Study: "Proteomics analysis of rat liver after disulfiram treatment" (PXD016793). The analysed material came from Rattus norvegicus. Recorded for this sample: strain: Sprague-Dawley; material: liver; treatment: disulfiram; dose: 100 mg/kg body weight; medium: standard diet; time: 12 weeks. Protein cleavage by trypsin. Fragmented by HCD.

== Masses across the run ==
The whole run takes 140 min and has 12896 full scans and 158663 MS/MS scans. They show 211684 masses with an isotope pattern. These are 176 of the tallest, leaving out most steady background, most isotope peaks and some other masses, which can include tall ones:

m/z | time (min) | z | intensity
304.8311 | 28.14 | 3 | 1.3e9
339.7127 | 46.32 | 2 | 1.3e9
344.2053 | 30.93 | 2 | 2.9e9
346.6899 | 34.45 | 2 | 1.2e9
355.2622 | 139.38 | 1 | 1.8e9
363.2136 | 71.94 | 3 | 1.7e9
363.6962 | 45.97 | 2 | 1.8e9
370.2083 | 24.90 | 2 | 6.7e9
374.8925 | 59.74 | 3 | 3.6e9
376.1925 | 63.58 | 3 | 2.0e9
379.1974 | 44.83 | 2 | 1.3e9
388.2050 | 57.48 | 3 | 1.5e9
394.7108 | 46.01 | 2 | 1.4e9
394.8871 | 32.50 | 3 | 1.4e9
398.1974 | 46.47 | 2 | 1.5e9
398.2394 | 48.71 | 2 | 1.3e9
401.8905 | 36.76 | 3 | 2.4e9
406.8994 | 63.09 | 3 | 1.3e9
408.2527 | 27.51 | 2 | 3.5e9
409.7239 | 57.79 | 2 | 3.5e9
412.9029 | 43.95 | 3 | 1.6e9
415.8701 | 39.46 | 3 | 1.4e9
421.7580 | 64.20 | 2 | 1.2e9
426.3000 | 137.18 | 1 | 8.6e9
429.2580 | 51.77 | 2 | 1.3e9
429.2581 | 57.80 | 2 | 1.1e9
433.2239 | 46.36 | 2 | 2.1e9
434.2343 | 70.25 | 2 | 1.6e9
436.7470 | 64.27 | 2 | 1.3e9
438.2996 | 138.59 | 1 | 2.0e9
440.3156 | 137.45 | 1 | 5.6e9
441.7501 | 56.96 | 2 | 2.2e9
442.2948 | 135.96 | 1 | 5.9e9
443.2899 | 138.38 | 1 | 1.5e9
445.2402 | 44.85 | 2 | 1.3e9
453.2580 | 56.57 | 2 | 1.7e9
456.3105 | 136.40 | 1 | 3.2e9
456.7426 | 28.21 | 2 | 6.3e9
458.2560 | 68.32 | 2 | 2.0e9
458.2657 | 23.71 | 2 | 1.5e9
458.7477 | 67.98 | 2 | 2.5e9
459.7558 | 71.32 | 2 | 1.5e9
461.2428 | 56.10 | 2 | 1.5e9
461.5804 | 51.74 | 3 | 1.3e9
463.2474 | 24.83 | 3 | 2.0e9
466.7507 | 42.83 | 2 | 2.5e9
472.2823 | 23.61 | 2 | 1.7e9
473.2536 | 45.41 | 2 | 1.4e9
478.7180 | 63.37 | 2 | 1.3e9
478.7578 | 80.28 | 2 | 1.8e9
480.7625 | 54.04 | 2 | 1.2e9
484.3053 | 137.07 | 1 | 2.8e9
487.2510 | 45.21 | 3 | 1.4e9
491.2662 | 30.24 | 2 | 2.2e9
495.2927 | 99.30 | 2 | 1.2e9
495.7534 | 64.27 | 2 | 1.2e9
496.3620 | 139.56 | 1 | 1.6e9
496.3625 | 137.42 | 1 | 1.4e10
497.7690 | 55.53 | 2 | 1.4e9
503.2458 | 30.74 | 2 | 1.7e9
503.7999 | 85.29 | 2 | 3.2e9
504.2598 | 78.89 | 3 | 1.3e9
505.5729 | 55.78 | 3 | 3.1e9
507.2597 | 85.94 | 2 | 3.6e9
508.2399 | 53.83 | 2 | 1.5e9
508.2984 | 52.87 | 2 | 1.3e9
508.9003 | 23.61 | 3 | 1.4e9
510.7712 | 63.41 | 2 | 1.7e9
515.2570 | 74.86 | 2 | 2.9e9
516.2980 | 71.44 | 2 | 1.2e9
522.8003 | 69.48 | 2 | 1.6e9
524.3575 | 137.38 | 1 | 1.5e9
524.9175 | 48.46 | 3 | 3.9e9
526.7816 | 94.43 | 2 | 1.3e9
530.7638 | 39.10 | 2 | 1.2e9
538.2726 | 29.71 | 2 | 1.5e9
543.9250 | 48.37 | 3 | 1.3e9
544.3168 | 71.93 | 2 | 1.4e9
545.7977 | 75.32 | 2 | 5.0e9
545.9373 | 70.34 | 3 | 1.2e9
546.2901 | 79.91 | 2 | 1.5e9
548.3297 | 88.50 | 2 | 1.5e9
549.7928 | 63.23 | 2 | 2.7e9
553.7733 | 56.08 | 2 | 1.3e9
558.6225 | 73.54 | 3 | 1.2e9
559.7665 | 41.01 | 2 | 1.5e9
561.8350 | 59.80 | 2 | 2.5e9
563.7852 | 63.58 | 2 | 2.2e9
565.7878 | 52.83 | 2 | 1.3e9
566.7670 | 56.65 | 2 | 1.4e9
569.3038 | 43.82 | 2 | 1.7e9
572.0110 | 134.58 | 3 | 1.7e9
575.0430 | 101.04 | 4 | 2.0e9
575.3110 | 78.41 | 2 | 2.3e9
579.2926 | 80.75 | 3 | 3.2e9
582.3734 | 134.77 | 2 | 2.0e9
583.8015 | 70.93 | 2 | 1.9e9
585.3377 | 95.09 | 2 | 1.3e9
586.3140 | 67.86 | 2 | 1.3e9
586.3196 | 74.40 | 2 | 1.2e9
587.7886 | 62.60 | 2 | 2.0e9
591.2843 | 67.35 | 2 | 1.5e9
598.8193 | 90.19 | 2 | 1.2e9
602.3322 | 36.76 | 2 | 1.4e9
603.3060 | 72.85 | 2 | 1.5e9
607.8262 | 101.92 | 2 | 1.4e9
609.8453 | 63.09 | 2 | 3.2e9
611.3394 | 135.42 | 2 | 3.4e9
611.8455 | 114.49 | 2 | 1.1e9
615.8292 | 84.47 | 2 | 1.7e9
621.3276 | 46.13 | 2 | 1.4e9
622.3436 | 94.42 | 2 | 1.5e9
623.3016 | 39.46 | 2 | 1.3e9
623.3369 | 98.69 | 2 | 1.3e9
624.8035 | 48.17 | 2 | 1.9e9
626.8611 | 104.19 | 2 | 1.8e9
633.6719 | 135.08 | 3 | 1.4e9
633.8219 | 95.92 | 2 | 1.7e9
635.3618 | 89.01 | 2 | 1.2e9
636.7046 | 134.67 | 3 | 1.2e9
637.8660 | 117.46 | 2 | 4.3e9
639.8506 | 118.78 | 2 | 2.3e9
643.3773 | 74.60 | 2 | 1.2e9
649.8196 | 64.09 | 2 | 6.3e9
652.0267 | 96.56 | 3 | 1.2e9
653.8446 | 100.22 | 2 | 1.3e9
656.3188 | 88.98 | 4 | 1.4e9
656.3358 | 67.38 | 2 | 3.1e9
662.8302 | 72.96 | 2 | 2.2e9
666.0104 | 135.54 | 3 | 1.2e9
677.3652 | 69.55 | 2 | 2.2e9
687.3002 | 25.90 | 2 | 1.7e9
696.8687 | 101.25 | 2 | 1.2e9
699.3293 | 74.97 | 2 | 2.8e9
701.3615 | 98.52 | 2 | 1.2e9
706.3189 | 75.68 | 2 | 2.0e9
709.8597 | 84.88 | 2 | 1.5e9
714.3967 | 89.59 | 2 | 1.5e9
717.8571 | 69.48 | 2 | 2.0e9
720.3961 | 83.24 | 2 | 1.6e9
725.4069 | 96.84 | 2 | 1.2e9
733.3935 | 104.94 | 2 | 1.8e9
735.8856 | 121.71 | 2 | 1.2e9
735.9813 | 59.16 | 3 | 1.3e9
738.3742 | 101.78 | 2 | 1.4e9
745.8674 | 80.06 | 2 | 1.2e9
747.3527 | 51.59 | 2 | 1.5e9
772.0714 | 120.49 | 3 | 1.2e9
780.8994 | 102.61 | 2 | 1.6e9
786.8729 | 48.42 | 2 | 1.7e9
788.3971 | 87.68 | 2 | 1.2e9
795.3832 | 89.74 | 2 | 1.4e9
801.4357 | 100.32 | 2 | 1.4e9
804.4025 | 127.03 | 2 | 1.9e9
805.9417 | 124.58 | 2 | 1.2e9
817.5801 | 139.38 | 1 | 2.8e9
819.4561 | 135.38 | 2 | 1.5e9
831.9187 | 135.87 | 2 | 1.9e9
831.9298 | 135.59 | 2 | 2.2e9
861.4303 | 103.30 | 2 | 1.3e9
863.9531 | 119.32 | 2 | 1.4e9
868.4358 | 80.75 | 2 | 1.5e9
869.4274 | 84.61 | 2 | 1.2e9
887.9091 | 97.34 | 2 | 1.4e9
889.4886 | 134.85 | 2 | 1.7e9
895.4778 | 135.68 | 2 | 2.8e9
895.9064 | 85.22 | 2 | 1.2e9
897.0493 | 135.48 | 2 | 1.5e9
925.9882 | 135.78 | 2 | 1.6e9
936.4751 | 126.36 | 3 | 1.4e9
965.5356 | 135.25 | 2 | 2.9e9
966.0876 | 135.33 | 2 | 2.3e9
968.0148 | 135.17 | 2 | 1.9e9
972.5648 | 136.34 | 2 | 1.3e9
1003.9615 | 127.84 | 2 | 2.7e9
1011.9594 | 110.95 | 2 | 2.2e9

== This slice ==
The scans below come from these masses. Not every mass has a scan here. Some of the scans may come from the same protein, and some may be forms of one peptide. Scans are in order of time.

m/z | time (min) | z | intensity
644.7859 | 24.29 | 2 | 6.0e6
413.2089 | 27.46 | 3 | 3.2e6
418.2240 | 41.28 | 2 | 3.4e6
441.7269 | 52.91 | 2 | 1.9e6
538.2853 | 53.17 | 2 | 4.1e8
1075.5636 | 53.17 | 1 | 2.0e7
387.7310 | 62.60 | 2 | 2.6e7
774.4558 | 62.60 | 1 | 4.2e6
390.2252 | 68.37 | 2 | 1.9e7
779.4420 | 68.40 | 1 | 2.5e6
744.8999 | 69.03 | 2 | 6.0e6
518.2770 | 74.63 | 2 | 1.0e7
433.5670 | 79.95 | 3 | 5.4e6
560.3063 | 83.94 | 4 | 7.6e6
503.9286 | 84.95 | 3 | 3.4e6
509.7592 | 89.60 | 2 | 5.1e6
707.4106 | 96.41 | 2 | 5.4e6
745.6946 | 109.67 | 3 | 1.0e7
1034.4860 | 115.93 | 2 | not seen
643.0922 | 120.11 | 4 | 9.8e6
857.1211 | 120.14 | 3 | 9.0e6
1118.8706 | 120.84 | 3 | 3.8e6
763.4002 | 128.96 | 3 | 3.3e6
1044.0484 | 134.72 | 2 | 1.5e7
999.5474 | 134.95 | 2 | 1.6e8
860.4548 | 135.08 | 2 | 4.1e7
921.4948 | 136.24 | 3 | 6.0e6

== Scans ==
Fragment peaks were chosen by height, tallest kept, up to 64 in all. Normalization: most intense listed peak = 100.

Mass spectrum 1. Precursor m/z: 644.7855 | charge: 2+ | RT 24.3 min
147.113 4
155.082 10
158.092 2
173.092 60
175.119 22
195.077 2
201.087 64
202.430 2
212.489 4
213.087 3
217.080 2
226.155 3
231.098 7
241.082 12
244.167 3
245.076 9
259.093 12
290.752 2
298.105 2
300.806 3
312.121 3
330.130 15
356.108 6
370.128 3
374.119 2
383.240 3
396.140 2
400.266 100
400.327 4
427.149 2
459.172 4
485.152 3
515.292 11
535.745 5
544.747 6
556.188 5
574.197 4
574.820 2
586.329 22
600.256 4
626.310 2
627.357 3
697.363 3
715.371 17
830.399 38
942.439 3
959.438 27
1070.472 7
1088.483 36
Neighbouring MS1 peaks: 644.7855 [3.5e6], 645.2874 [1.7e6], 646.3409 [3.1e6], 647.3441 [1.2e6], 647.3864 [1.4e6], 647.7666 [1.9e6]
Peak annotations: 400.266 y3, 201.087 b2, 173.092 a2, 830.399 y7, 1088.483 y9, 959.438 y8, 175.119 y1, 586.329 y5, 715.371 y6, 330.130 b3, 259.093 internal-EE, 241.082 internal-EE-H2O, 515.292 y4, 245.076 internal-ED, 231.098 internal-EE-CO, 1070.472 y9-H2O, 356.108 internal-EED-H2O, 544.747 y9++, 556.188 b5-H2O, 535.745 y9-H2O++, 459.172 b4, 574.197 b5, 600.256 y10-H2O++, 383.240 y3-NH3, 312.121 b3-H2O, 697.363 y6-H2O, 226.155 internal-PK, 213.087 internal-DP, 374.119 internal-EED, 158.092 y1-NH3, 217.080 internal-ED-CO
Match: AEEEDEADPKR [very high]
Protein: Parathymosin (Ptms, P04550)

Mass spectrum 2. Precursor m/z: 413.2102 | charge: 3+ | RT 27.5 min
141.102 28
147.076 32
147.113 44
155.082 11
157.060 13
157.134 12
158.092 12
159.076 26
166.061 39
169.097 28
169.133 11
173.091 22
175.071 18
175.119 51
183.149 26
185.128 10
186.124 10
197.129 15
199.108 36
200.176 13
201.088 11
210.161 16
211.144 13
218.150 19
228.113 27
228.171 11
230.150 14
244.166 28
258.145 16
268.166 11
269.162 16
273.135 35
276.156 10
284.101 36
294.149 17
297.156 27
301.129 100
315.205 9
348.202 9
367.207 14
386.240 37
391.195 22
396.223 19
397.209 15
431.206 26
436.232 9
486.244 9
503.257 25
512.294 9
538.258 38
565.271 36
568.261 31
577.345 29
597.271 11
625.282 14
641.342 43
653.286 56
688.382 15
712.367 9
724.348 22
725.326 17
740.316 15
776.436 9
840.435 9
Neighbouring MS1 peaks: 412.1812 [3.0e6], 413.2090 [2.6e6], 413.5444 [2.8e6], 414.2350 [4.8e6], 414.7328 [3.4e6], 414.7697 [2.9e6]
Peak annotations: 301.129 b2, 147.113 y1, 641.342 y5, 273.135 a2, 577.345 y5-CH4SO, 297.156 internal-PAQ, 431.206 y3, 294.149 y2, 230.150 y2-CH4SO, 367.207 y3-CH4SO, 597.271 b5, 348.202 internal-PLH, 840.435 y7, 776.436 y7-CH4SO
Match: YHPAQPLHM(ox)K [very high]
Protein: D-amino-acid oxidase (Dao, O35078)
Further peaks fit a co-eluting peptide: SSDFTDR/2 at m/z 414.18, with 175.071 b2, 175.119 y1, 391.195 y3, 538.258 y4, 653.286 y5, 740.316 y6

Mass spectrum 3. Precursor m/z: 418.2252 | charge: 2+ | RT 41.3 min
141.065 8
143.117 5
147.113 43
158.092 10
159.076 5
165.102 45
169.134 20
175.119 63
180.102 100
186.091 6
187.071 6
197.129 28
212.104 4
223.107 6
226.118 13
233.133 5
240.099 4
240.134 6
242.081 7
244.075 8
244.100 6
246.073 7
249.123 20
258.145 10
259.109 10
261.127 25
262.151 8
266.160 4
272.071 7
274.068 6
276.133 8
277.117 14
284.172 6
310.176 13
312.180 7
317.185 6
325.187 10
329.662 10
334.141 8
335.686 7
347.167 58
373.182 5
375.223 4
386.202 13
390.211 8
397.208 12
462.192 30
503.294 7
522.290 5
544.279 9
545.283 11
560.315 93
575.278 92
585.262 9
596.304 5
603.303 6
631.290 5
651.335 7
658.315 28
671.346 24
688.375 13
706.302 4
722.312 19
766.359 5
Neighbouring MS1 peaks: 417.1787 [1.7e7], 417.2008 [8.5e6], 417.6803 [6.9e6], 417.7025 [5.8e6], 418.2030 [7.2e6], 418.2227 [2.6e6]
Peak annotations: 560.315 y5, 175.119 y1, 671.346 y6-NH3, 386.202 internal-GLQS, 688.375 y6, 158.092 y1-NH3, 259.109 b2-NH3, 390.211 y3, 262.151 y2, 276.133 b2, 335.686 y6-H2O++, 503.294 y4, 373.182 y3-NH3
Match: FQGLQSR [very high]
Protein: Isoform 2 of Plakophilin-2 (Pkp2, F1M7L9-2)

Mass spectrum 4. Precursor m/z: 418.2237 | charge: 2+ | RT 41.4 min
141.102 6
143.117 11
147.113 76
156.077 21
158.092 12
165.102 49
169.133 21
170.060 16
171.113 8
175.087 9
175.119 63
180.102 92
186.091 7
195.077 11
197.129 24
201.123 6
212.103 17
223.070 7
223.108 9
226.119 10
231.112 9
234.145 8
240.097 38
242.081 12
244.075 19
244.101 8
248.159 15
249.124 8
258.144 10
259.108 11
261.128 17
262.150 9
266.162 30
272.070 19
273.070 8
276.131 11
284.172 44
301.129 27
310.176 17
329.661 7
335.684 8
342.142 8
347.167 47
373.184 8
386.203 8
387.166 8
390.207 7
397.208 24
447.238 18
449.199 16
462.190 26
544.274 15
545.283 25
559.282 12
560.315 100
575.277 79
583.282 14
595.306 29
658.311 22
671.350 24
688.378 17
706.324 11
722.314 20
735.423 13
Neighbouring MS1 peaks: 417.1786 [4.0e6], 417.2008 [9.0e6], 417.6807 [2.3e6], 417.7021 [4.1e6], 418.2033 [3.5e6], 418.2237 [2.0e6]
The same precursor as scan 3 and at about the same time. The peaks in common include scan 3's b2, y1, y2, y3, y5 and y6.
Peak annotations: 560.315 y5, 175.119 y1, 671.350 y6-NH3, 688.378 y6, 158.092 y1-NH3, 259.108 b2-NH3, 276.131 b2, 262.150 y2, 335.684 y6-H2O++, 373.184 y3-NH3, 390.207 y3
Match: FQGLQSR [high]
Protein: Isoform 2 of Plakophilin-2 (Pkp2, F1M7L9-2)

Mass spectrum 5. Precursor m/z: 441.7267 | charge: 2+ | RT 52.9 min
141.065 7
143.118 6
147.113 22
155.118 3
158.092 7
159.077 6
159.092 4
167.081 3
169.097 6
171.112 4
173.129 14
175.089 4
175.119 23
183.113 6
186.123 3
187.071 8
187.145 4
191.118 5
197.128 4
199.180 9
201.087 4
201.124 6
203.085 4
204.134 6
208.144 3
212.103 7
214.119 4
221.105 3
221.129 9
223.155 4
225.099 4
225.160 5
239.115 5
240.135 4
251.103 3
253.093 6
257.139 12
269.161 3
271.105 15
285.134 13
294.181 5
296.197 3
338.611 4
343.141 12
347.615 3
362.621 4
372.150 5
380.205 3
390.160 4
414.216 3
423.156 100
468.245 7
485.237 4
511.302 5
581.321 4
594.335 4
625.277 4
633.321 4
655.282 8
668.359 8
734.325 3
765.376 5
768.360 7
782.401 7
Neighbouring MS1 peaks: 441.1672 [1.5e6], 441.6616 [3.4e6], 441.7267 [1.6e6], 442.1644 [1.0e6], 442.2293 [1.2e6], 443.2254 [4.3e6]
Peak annotations: 271.105 y2, 285.134 b2, 257.139 a2, 253.093 y2-H2O, 511.302 b4, 372.150 y3, 485.237 y4, 594.335 b5-H2O, 380.205 b3-H2O
Match: HFILTHD [moderate]
Protein: D-amino-acid oxidase (Dao, O35078), if the peptide is right

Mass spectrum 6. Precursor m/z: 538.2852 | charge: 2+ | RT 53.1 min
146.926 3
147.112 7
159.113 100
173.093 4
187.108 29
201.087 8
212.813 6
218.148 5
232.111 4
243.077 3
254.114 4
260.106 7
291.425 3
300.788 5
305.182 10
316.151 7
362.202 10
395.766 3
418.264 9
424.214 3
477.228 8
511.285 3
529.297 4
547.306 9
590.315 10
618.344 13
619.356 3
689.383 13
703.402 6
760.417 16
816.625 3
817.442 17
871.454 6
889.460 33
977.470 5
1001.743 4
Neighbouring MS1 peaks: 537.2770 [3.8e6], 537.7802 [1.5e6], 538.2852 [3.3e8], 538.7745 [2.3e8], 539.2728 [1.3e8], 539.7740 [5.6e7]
Peak annotations: 159.113 a2, 889.460 y9, 187.108 b2, 760.417 y8, 689.383 y7, 618.344 y6, 305.182 y3, 418.264 y4, 547.306 y5, 201.087 internal-EA, 316.151 b3, 147.112 y1, 871.454 y9-H2O, 218.148 y2, 173.093 internal-EA-CO, 529.297 y5-H2O
Match: SVEAAAELSAK [very high]
Protein: Parathymosin (Ptms, P04550)

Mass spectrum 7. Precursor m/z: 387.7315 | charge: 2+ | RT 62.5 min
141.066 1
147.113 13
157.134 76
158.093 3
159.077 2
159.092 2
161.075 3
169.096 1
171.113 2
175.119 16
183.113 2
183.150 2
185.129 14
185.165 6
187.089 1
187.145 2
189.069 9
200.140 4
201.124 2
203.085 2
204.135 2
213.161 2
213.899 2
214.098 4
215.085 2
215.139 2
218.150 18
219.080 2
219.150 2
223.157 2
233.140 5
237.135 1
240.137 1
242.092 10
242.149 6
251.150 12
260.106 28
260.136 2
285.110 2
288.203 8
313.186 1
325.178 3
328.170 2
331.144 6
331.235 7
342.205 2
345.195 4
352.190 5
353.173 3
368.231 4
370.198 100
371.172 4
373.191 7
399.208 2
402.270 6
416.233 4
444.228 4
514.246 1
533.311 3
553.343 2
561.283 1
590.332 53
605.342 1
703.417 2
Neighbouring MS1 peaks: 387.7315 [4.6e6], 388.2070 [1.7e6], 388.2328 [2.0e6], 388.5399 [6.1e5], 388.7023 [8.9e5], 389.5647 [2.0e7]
Peak annotations: 157.134 a2, 590.332 y6, 260.106 internal-GMA, 218.150 y2, 185.129 b2, 147.113 y1, 189.069 internal-GM, 331.235 y3, 373.191 b4, 402.270 y4, 242.149 b3, 345.195 a4, 416.233 a5, 444.228 b5, 200.140 y2-H2O, 161.075 internal-GM-CO, 533.311 y5, 203.085 internal-MA, 703.417 y7, 201.124 y2-NH3, 171.113 internal-IG
Match: AIGMALAK [very high]
Protein: Methylglutaconyl-CoA hydratase, mitochondrial (Auh, F1LU71)

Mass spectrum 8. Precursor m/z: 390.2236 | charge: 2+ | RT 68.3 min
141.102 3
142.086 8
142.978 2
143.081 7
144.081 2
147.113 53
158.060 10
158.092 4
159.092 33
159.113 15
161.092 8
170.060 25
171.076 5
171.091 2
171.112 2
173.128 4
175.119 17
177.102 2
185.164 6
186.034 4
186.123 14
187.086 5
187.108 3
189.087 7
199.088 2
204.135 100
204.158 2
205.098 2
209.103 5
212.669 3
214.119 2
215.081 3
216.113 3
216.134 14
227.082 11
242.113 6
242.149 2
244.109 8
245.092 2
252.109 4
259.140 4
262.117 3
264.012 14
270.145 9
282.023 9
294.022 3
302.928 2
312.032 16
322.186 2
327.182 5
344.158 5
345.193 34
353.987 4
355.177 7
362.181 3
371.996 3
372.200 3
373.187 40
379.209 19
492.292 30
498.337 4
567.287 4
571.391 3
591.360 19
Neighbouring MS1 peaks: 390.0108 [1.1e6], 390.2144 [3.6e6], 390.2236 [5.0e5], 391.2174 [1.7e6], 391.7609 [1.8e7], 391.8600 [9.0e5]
Peak annotations: 492.292 y4, 591.360 y5, 379.209 y3, 175.119 y1, 270.145 b3-H2O, 161.092 a2, 189.087 b2, 171.076 b2-H2O, 158.092 y1-NH3, 362.181 y3-NH3, 322.186 y2
Match: STVLGFR [high]
Protein: D-amino-acid oxidase (Dao, O35078)

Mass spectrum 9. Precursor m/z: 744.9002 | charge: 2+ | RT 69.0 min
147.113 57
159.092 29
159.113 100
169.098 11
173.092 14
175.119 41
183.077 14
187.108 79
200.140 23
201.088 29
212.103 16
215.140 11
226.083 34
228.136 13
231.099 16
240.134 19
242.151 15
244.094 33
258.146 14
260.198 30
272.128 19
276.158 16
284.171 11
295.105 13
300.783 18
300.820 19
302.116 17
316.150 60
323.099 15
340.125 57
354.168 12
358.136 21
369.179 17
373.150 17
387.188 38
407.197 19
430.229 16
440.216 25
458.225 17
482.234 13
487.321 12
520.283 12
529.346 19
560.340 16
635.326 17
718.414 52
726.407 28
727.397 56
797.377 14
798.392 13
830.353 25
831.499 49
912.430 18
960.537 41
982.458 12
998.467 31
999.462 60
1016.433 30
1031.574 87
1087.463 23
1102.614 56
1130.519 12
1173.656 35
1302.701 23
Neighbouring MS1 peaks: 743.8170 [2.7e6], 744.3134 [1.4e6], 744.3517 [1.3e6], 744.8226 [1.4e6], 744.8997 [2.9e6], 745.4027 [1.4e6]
Compared with scan 6, this peptide measures about 413.23 Da heavier. Recurring here: that scan's b2, b3 and y1. Shifted by that mass: scan 6's y3 to 718.414 (y6 here), y4 to 831.499 (y7 here), y5 to 960.537 (y8 here), y6 to 1031.574 (y9 here), y7 to 1102.614 (y10 here).
Peak annotations: 159.113 a2, 1031.574 y9, 187.108 b2, 316.150 b3, 147.113 y1, 1102.614 y10, 718.414 y6, 831.499 y7, 960.537 y8, 387.188 b4, 1173.656 y11, 260.198 y2, 201.088 internal-EA, 440.216 b5-H2O, 1302.701 y12, 369.179 b4-H2O, 458.225 b5, 430.229 a5, 560.340 y4, 173.092 internal-EA-CO, 183.077 internal-EA-H2O, 169.098 b2-H2O
Match: SVEAAAELSAK(cam)DLK [moderate]
Protein: Parathymosin (Ptms, P04550), if the peptide is right

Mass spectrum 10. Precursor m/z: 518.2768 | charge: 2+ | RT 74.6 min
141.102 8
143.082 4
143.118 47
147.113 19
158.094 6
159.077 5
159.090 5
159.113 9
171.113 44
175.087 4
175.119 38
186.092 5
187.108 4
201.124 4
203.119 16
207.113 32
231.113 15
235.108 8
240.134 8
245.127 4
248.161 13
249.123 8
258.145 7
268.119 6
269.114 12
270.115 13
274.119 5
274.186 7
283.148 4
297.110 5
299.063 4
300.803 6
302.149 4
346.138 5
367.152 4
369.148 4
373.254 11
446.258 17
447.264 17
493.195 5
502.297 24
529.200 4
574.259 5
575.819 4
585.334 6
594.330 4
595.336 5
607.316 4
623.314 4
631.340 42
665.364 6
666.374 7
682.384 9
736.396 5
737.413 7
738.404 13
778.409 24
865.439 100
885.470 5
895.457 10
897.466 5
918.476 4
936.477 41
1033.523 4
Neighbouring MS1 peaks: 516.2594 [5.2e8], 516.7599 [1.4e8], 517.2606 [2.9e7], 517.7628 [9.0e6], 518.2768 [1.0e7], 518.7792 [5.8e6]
Peak annotations: 865.439 y7, 143.118 a2, 171.113 b2, 631.340 y5, 936.477 y8, 175.119 y1, 207.113 internal-SF-CO, 502.297 y4, 778.409 y6, 373.254 y3, 235.108 internal-SF, 240.134 b3-H2O, 274.186 y2, 258.145 b3, 158.094 y1-NH3, 159.077 internal-AS, 493.195 internal-SFEE
Match: VASFEEVVR [very high]
Protein: D-amino-acid oxidase (Dao, O35078)

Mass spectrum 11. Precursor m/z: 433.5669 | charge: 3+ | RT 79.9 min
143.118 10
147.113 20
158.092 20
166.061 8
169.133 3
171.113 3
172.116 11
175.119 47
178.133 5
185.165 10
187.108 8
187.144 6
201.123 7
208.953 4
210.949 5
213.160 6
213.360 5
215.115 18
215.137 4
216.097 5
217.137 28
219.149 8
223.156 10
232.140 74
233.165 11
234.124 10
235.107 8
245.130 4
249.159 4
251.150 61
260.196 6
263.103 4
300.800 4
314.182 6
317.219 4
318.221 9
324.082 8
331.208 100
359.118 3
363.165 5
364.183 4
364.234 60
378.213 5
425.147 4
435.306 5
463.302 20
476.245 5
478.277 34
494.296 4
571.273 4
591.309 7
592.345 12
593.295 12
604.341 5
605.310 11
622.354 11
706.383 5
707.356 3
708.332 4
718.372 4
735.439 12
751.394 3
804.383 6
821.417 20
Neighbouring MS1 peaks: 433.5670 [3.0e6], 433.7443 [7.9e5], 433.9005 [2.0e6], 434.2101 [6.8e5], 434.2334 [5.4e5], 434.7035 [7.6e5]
Peak annotations: 331.208 y3, 232.140 y2, 251.150 b2, 364.234 b3, 175.119 y1, 478.277 y4, 463.302 b4, 158.092 y1-NH3, 821.417 b7, 215.115 y2-NH3, 592.345 b5, 185.165 internal-LV-CO, 223.156 a2, 235.107 internal-DF-CO, 314.182 y3-NH3, 213.160 internal-LV, 804.383 b7-NH3, 706.383 b6, 435.306 a4, 263.103 internal-DF, 359.118 internal-END
Match: LHLVENDFVGR [very high]
Protein: Isoform 2 of Plakophilin-2 (Pkp2, F1M7L9-2) (or a close relative)

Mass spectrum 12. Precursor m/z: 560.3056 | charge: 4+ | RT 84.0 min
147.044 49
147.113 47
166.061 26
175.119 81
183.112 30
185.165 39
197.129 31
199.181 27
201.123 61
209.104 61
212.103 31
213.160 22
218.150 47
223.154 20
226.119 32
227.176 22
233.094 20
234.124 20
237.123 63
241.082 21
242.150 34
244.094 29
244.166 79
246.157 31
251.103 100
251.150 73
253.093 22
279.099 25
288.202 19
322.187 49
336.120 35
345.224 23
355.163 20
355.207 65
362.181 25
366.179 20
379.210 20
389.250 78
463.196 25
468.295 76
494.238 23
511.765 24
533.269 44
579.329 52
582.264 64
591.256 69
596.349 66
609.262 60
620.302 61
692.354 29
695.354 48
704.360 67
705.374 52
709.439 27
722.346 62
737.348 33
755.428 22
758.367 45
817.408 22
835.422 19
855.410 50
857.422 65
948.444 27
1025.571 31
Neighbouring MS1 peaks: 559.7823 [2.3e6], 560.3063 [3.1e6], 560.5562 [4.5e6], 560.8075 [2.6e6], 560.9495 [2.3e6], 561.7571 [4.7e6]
Peak annotations: 468.295 y4, 591.256 b5-H2O, 596.349 y5, 355.207 y3, 722.346 b6, 201.123 a2, 609.262 b5, 579.329 y5-NH3, 322.187 internal-LHA, 218.150 y2, 147.113 y1, 1025.571 y9, 692.354 b12-H2O++, 709.439 y6, 463.196 b4-H2O, 494.238 internal-HDQL, 817.408 b7-H2O, 366.179 b3, 379.210 internal-QLH, 835.422 b7
Match: EVHDQLLQLHSTQLQLHAK [very high]
Protein: Golgi-associated PDZ and coiled-coil motif-containing protein (Gopc, A0A8I5ZTW6)

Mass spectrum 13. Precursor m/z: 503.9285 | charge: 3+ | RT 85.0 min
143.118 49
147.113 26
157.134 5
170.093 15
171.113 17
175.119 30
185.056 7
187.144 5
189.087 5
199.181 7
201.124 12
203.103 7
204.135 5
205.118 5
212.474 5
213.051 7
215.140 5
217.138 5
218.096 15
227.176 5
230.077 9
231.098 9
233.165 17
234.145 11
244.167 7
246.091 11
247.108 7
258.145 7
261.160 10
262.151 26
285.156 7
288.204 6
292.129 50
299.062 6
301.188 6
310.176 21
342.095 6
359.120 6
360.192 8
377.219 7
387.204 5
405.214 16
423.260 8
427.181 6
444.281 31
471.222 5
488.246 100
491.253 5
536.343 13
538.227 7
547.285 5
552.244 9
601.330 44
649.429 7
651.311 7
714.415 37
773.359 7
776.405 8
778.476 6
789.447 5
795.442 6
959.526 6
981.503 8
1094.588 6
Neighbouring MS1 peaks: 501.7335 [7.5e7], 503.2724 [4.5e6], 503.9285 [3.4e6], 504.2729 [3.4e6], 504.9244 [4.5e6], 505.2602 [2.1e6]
Peak annotations: 143.118 a2, 444.281 y4, 147.113 y1, 171.113 b2, 234.145 y2, 981.503 y9, 285.156 b3, 795.442 y7, 1094.588 y10, 491.253 y9++
Match: AVNMLDADHVPLSK [very high]
Protein: Isoform 2 of Plakophilin-2 (Pkp2, F1M7L9-2) (or a close relative)

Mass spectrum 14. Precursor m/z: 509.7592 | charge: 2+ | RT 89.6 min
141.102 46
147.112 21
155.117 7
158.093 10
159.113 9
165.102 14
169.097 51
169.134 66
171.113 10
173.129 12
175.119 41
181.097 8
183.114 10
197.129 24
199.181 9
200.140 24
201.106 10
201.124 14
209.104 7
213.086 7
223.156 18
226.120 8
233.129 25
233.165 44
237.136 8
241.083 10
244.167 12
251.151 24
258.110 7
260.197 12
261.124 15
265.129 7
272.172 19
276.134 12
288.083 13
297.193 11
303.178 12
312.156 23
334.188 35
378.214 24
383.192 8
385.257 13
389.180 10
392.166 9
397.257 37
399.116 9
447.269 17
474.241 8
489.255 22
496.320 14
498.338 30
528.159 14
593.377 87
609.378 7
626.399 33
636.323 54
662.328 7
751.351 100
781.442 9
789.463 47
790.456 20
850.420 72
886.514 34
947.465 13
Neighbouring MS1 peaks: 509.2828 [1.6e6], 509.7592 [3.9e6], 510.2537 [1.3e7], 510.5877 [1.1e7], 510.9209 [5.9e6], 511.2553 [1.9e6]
Peak annotations: 751.351 y6, 850.420 y7, 636.323 y5, 169.097 b2, 141.102 a2, 175.119 y1, 312.156 internal-PVD, 489.255 y4, 947.465 y8, 303.178 y3, 158.093 y1-NH3, 474.241 y8++, 383.192 b4
Match: APVDFWGAR [very high]
Protein: Ectonucleoside triphosphate diphosphohydrolase 8 (Entpd8, Q5DRK1)
Further peaks fit a co-eluting peptide: MPYQILPR/2 at m/z 509.28, with 272.172 y2, 385.257 y3, 392.166 b3, 498.338 y4, 626.399 y5, 789.463 y6, 886.514 y7

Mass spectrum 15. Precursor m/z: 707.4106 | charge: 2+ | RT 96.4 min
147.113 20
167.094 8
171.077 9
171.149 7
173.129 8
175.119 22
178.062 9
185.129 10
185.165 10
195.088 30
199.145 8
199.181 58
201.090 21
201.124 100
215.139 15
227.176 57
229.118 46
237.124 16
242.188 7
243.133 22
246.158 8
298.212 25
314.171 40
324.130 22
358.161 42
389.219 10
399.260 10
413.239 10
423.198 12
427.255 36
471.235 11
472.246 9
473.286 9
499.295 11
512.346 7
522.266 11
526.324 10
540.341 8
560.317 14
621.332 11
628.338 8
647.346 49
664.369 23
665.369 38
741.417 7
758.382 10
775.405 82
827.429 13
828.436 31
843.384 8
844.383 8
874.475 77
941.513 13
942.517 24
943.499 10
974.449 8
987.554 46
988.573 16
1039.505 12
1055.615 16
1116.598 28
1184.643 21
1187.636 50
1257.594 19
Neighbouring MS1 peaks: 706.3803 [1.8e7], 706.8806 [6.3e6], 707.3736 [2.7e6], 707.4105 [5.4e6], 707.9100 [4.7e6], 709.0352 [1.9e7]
Peak annotations: 775.405 y7, 874.475 y8, 199.181 a2, 227.176 b2, 1187.636 y11, 647.346 y6, 987.554 y9, 314.171 internal-LAE, 427.255 b4, 1116.598 y10, 298.212 b3, 243.133 internal-EL, 175.119 y1, 215.139 internal-EL-CO, 560.317 y5, 413.239 internal-AELV, 758.382 y7-NH3, 399.260 a4, 185.129 internal-LA, 473.286 y4, 540.341 b5, 246.158 y2, 512.346 a5
Match: LLAELVQSSQVAR [very high]
Protein: Ectonucleoside triphosphate diphosphohydrolase 8 (Entpd8, Q5DRK1)

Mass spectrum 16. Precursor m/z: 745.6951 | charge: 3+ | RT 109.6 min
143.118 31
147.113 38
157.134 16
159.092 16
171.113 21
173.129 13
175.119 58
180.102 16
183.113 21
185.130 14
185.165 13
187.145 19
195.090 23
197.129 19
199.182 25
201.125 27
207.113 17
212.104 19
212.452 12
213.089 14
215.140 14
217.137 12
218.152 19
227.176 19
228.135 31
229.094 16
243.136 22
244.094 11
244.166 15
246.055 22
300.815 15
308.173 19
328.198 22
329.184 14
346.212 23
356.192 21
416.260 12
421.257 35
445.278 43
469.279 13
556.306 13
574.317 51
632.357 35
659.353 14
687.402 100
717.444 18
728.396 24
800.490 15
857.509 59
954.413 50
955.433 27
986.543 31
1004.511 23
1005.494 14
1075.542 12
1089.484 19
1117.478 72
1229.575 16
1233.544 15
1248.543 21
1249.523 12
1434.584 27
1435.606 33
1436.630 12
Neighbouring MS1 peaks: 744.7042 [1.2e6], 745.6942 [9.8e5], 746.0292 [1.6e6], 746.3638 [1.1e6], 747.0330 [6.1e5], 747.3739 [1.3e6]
Peak annotations: -
Match: unidentified

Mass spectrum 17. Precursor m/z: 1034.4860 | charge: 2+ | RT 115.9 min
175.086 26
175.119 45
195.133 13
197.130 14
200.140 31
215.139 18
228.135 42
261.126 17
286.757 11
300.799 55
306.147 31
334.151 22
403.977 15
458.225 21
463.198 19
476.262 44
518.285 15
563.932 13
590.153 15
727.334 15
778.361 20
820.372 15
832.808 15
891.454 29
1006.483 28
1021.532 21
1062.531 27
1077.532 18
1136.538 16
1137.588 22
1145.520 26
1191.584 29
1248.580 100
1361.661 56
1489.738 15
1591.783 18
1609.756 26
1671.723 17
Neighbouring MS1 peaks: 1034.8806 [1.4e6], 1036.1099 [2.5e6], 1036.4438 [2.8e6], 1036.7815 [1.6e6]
Peak annotations: 1248.580 y11, 1361.661 y12, 175.119 y1, 306.147 b3, 1191.584 y10, 891.454 y7, 1006.483 y8, 778.361 y6, 1077.532 y9, 215.139 internal-TL, 518.285 y4, 820.372 b8, 1489.738 y13
Match: SAFADSQLGNADLEMTLER [very high]
Protein: Isoform 2 of Plakophilin-2 (Pkp2, F1M7L9-2)

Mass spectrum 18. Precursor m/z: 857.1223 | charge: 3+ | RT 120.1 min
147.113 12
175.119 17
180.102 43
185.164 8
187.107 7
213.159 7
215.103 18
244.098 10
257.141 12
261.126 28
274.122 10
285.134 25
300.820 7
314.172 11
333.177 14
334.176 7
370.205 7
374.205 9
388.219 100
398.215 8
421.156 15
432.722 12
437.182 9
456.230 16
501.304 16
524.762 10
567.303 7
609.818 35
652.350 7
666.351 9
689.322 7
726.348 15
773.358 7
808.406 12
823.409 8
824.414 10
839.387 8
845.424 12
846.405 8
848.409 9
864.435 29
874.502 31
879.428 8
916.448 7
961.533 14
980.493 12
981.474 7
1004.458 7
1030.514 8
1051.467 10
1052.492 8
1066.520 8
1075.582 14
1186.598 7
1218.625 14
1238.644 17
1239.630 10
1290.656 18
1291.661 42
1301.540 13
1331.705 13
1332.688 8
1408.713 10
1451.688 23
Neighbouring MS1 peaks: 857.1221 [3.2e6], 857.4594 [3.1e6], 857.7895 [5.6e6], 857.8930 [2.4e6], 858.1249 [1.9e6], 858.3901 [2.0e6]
Peak annotations: 388.219 y4, 609.818 b11++, 874.502 y8, 864.435 b7, 285.134 b2, 1238.644 y11, 501.304 y5, 961.533 y9, 1075.582 y10, 1218.625 b11, 1331.705 b12, 147.113 y1, 257.141 a2, 432.722 b7++, 524.762 b9++, 666.351 b12++, 374.205 internal-PYI, 1030.514 b9-H2O, 398.215 b3, 370.205 y4-H2O, 334.176 internal-GIY
Match: HFILTHDPSLGIYNSPYIIPGSK [very high]
Protein: D-amino-acid oxidase (Dao, O35078)

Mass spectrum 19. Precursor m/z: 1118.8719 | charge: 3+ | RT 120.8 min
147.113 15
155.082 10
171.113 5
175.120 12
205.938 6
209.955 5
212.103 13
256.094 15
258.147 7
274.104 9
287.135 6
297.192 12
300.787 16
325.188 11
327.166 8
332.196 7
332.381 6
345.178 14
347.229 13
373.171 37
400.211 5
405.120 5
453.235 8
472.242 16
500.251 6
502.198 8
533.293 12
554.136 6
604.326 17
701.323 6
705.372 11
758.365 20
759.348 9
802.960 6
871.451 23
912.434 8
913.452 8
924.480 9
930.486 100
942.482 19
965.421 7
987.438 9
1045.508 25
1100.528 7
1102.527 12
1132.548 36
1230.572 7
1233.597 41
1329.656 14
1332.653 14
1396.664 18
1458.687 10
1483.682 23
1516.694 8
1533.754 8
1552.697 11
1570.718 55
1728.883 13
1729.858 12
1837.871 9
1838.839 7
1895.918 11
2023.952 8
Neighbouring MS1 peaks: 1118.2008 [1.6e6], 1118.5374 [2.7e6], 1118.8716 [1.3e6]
Peak annotations: 930.486 y9, 1570.718 y15, 1233.597 y12, 373.171 b4, 1132.548 y11, 1045.508 y10, 1483.682 y14, 871.451 b9, 758.365 b8, 942.482 b10, 1396.664 y13, 604.326 y6, 472.242 b5, 256.094 b3-H2O, 147.113 y1, 345.178 a4, 1329.656 b13, 212.103 internal-GPG, 347.229 y3, 1102.527 b11, 533.293 y5, 325.188 internal-GPGI, 1552.697 y15-H2O, 155.082 internal-GP, 1458.687 b14, 924.480 b10-H2O, 1837.871 y18, 274.104 b3, 327.166 internal-PTQ, 2023.952 y20, 913.452 y9-NH3, 258.147 y5-H2O++, 1230.572 b12, 287.135 internal-SQA, 171.113 internal-GI
Match: DTGVVSQALAC(cam)QVEGPGISSYTSDPTQAGESLK picked at isotope +2 [very high]
Protein: Ectonucleoside triphosphate diphosphohydrolase 8 (Entpd8, Q5DRK1)

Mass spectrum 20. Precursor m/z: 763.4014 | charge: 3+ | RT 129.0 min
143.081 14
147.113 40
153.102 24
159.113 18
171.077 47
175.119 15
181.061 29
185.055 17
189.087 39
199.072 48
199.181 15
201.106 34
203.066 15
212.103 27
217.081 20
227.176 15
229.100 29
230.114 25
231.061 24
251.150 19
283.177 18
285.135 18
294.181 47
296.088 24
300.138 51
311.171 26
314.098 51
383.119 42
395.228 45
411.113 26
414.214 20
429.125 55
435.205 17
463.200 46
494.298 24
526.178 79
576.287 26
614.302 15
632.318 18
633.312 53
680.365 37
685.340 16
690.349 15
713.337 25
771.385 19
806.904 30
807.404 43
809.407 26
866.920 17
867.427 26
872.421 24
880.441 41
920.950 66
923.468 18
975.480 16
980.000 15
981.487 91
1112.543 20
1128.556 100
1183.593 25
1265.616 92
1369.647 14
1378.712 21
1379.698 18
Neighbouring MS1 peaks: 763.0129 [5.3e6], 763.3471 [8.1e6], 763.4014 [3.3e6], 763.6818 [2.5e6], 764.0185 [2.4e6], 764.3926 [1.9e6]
Peak annotations: 147.113 y1, 212.103 b3-H2O, 867.427 y14++ isotope, 311.171 b4-H2O, 230.114 b3, 1183.593 y10, 1112.543 y9, 632.318 y5, 923.468 y15++, 866.920 y14++, 685.340 y11++, 975.480 y8, 980.000 y16++, 143.081 b2, 1369.647 y11
Match: AASVLLYSLWAHTELHNAYK picked at isotope +1 [high]
Protein: Isoform 2 of Plakophilin-2 (Pkp2, F1M7L9-2) (or a close relative)

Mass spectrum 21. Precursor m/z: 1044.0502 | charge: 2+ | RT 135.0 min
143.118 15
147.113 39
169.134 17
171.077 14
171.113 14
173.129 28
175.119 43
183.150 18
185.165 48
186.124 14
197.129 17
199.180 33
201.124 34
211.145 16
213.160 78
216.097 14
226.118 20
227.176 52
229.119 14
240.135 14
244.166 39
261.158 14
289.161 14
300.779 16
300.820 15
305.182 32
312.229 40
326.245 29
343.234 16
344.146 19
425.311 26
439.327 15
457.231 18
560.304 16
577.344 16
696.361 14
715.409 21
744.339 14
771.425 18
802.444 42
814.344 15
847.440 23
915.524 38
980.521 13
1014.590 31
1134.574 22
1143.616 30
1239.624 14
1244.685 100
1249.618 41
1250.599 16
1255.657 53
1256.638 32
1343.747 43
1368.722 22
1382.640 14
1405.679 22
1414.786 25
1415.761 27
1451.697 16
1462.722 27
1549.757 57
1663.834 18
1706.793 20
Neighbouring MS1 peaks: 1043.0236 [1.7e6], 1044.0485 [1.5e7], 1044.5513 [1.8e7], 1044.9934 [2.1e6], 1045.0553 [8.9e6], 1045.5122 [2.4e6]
Peak annotations: 1244.685 y11, 213.160 b2, 185.165 a2, 1343.747 y12, 175.119 y1, 802.444 y7, 915.524 y8, 1014.590 y9, 1143.616 y10, 1414.786 y13, 715.409 y6, 344.146 internal-VED, 457.231 b4, 744.339 b7
Match: IVEDSEAVTEVLSNAELLR [very high]
Protein: 26S proteasome non-ATPase regulatory subunit 5 (Psmd5, G3V8G2)

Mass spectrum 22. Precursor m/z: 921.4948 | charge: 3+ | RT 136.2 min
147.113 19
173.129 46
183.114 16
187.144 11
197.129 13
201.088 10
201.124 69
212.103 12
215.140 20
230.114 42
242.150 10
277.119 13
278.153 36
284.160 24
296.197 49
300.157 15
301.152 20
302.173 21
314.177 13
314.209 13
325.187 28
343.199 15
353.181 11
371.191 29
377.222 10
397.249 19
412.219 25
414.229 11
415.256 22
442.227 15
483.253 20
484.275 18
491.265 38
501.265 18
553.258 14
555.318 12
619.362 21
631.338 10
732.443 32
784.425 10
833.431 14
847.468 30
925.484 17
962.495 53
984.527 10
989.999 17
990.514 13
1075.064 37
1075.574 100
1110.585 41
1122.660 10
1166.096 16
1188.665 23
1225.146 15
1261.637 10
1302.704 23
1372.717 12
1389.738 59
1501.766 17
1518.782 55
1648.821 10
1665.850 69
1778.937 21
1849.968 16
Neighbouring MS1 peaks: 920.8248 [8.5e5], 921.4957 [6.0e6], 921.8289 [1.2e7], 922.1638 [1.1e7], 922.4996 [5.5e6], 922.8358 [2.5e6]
Peak annotations: 1075.574 y9, 1665.850 y14, 201.124 b2, 1389.738 y12, 1518.782 y13, 962.495 y8, 296.197 b3-H2O, 173.129 a2, 230.114 internal-TQ, 1110.585 y20++, 491.265 y4, 1075.064 y19++, 278.153 y2, 732.443 y6, 847.468 y7, 371.191 internal-AGLE, 325.187 internal-LTQ-H2O, 284.160 internal-SLT-H2O, 1302.704 y11, 1188.665 y10, 415.256 b4, 1778.937 y15, 302.173 internal-SLT, 619.362 y5, 215.140 internal-LT, 301.152 internal-TQA, 397.249 b4-H2O, 147.113 y1, 989.999 y17++, 925.484 y16++, 1501.766 y13-NH3, 1849.968 y16, 183.114 b2-H2O, 1166.096 y21-NH3++, 343.199 internal-LTQ, 1225.146 y22++, 300.157 internal-GLE, 833.431 y14++, 197.129 internal-LT-H2O, 277.119 internal-FE, 314.209 b3, 212.103 internal-TQ-H2O, 1372.717 y12-NH3, 187.144 internal-LT-CO, 377.222 y3, 242.150 internal-AGL, 1648.821 y14-NH3, 201.088 internal-EA, 984.527 b10
Match: ISLTQAGLEALFESNLLDDLKNVMK [very high]
Protein: 26S proteasome non-ATPase regulatory subunit 5 (Psmd5, G3V8G2)

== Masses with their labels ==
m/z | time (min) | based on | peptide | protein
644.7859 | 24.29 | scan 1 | AEEEDEADPKR | Ptms
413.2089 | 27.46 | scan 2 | YHPAQPLHM(ox)K | Dao
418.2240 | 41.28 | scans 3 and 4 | FQGLQSR | Pkp2
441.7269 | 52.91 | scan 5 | HFILTHD (uncertain) | Dao, if the peptide is right
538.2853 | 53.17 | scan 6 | SVEAAAELSAK | Ptms
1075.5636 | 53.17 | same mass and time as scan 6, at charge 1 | SVEAAAELSAK | Ptms
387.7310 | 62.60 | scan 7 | AIGMALAK | Auh
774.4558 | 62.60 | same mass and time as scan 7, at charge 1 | AIGMALAK | Auh
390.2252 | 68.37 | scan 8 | STVLGFR | Dao
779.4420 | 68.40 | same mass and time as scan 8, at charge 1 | STVLGFR | Dao
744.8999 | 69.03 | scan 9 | SVEAAAELSAK(cam)DLK (uncertain) | Ptms, if the peptide is right
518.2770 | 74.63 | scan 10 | VASFEEVVR | Dao
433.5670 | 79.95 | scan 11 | LHLVENDFVGR | Pkp2 (or a close relative)
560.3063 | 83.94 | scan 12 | EVHDQLLQLHSTQLQLHAK | Gopc
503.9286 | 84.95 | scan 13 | AVNMLDADHVPLSK | Pkp2 (or a close relative)
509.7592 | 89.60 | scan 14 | APVDFWGAR | Entpd8
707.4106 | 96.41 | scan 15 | LLAELVQSSQVAR | Entpd8
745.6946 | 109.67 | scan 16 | no label | -
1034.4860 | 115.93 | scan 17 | SAFADSQLGNADLEMTLER | Pkp2
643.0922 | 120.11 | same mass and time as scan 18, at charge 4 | HFILTHDPSLGIYNSPYIIPGSK | Dao
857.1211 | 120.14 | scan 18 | HFILTHDPSLGIYNSPYIIPGSK | Dao
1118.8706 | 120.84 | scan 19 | DTGVVSQALAC(cam)QVEGPGISSYTSDPTQAGESLK picked at isotope +2 | Entpd8
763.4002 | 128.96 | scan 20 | AASVLLYSLWAHTELHNAYK picked at isotope +1 | Pkp2 (or a close relative)
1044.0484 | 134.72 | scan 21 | IVEDSEAVTEVLSNAELLR | Psmd5
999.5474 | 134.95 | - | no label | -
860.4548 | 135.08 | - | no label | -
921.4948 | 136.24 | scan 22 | ISLTQAGLEALFESNLLDDLKNVMK | Psmd5

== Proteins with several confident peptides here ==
- Scans 1 and 6: 2 peptides of Parathymosin (Ptms, P04550). These scans cover residues 5-15 and 83-93 of its 102 residues. Scan 9 may belong here too.
- Scans 2, 8, 10 and 18: 4 peptides of D-amino-acid oxidase (Dao, O35078). These scans cover residues 23-32, 108-114, 163-171 and 211-233 of its 346 residues. Scan 5 may belong here too.
- Scans 3, 4, 11, 13, 17 and 20: 5 peptides of Isoform 2 of Plakophilin-2 (Pkp2, F1M7L9-2). These scans cover residues 90-100, 249-255, 295-327 and 753-772 of its 795 residues. 3 of the peptides could also come from a close relative.
- Scans 14, 15 and 19: 3 peptides of Ectonucleoside triphosphate diphosphohydrolase 8 (Entpd8, Q5DRK1). These scans cover residues 68-100, 153-161 and 255-267 of its 494 residues.
- Scans 21 and 22: 2 peptides of 26S proteasome non-ATPase regulatory subunit 5 (Psmd5, G3V8G2). These scans cover residues 110-128 and 152-176 of its 504 residues.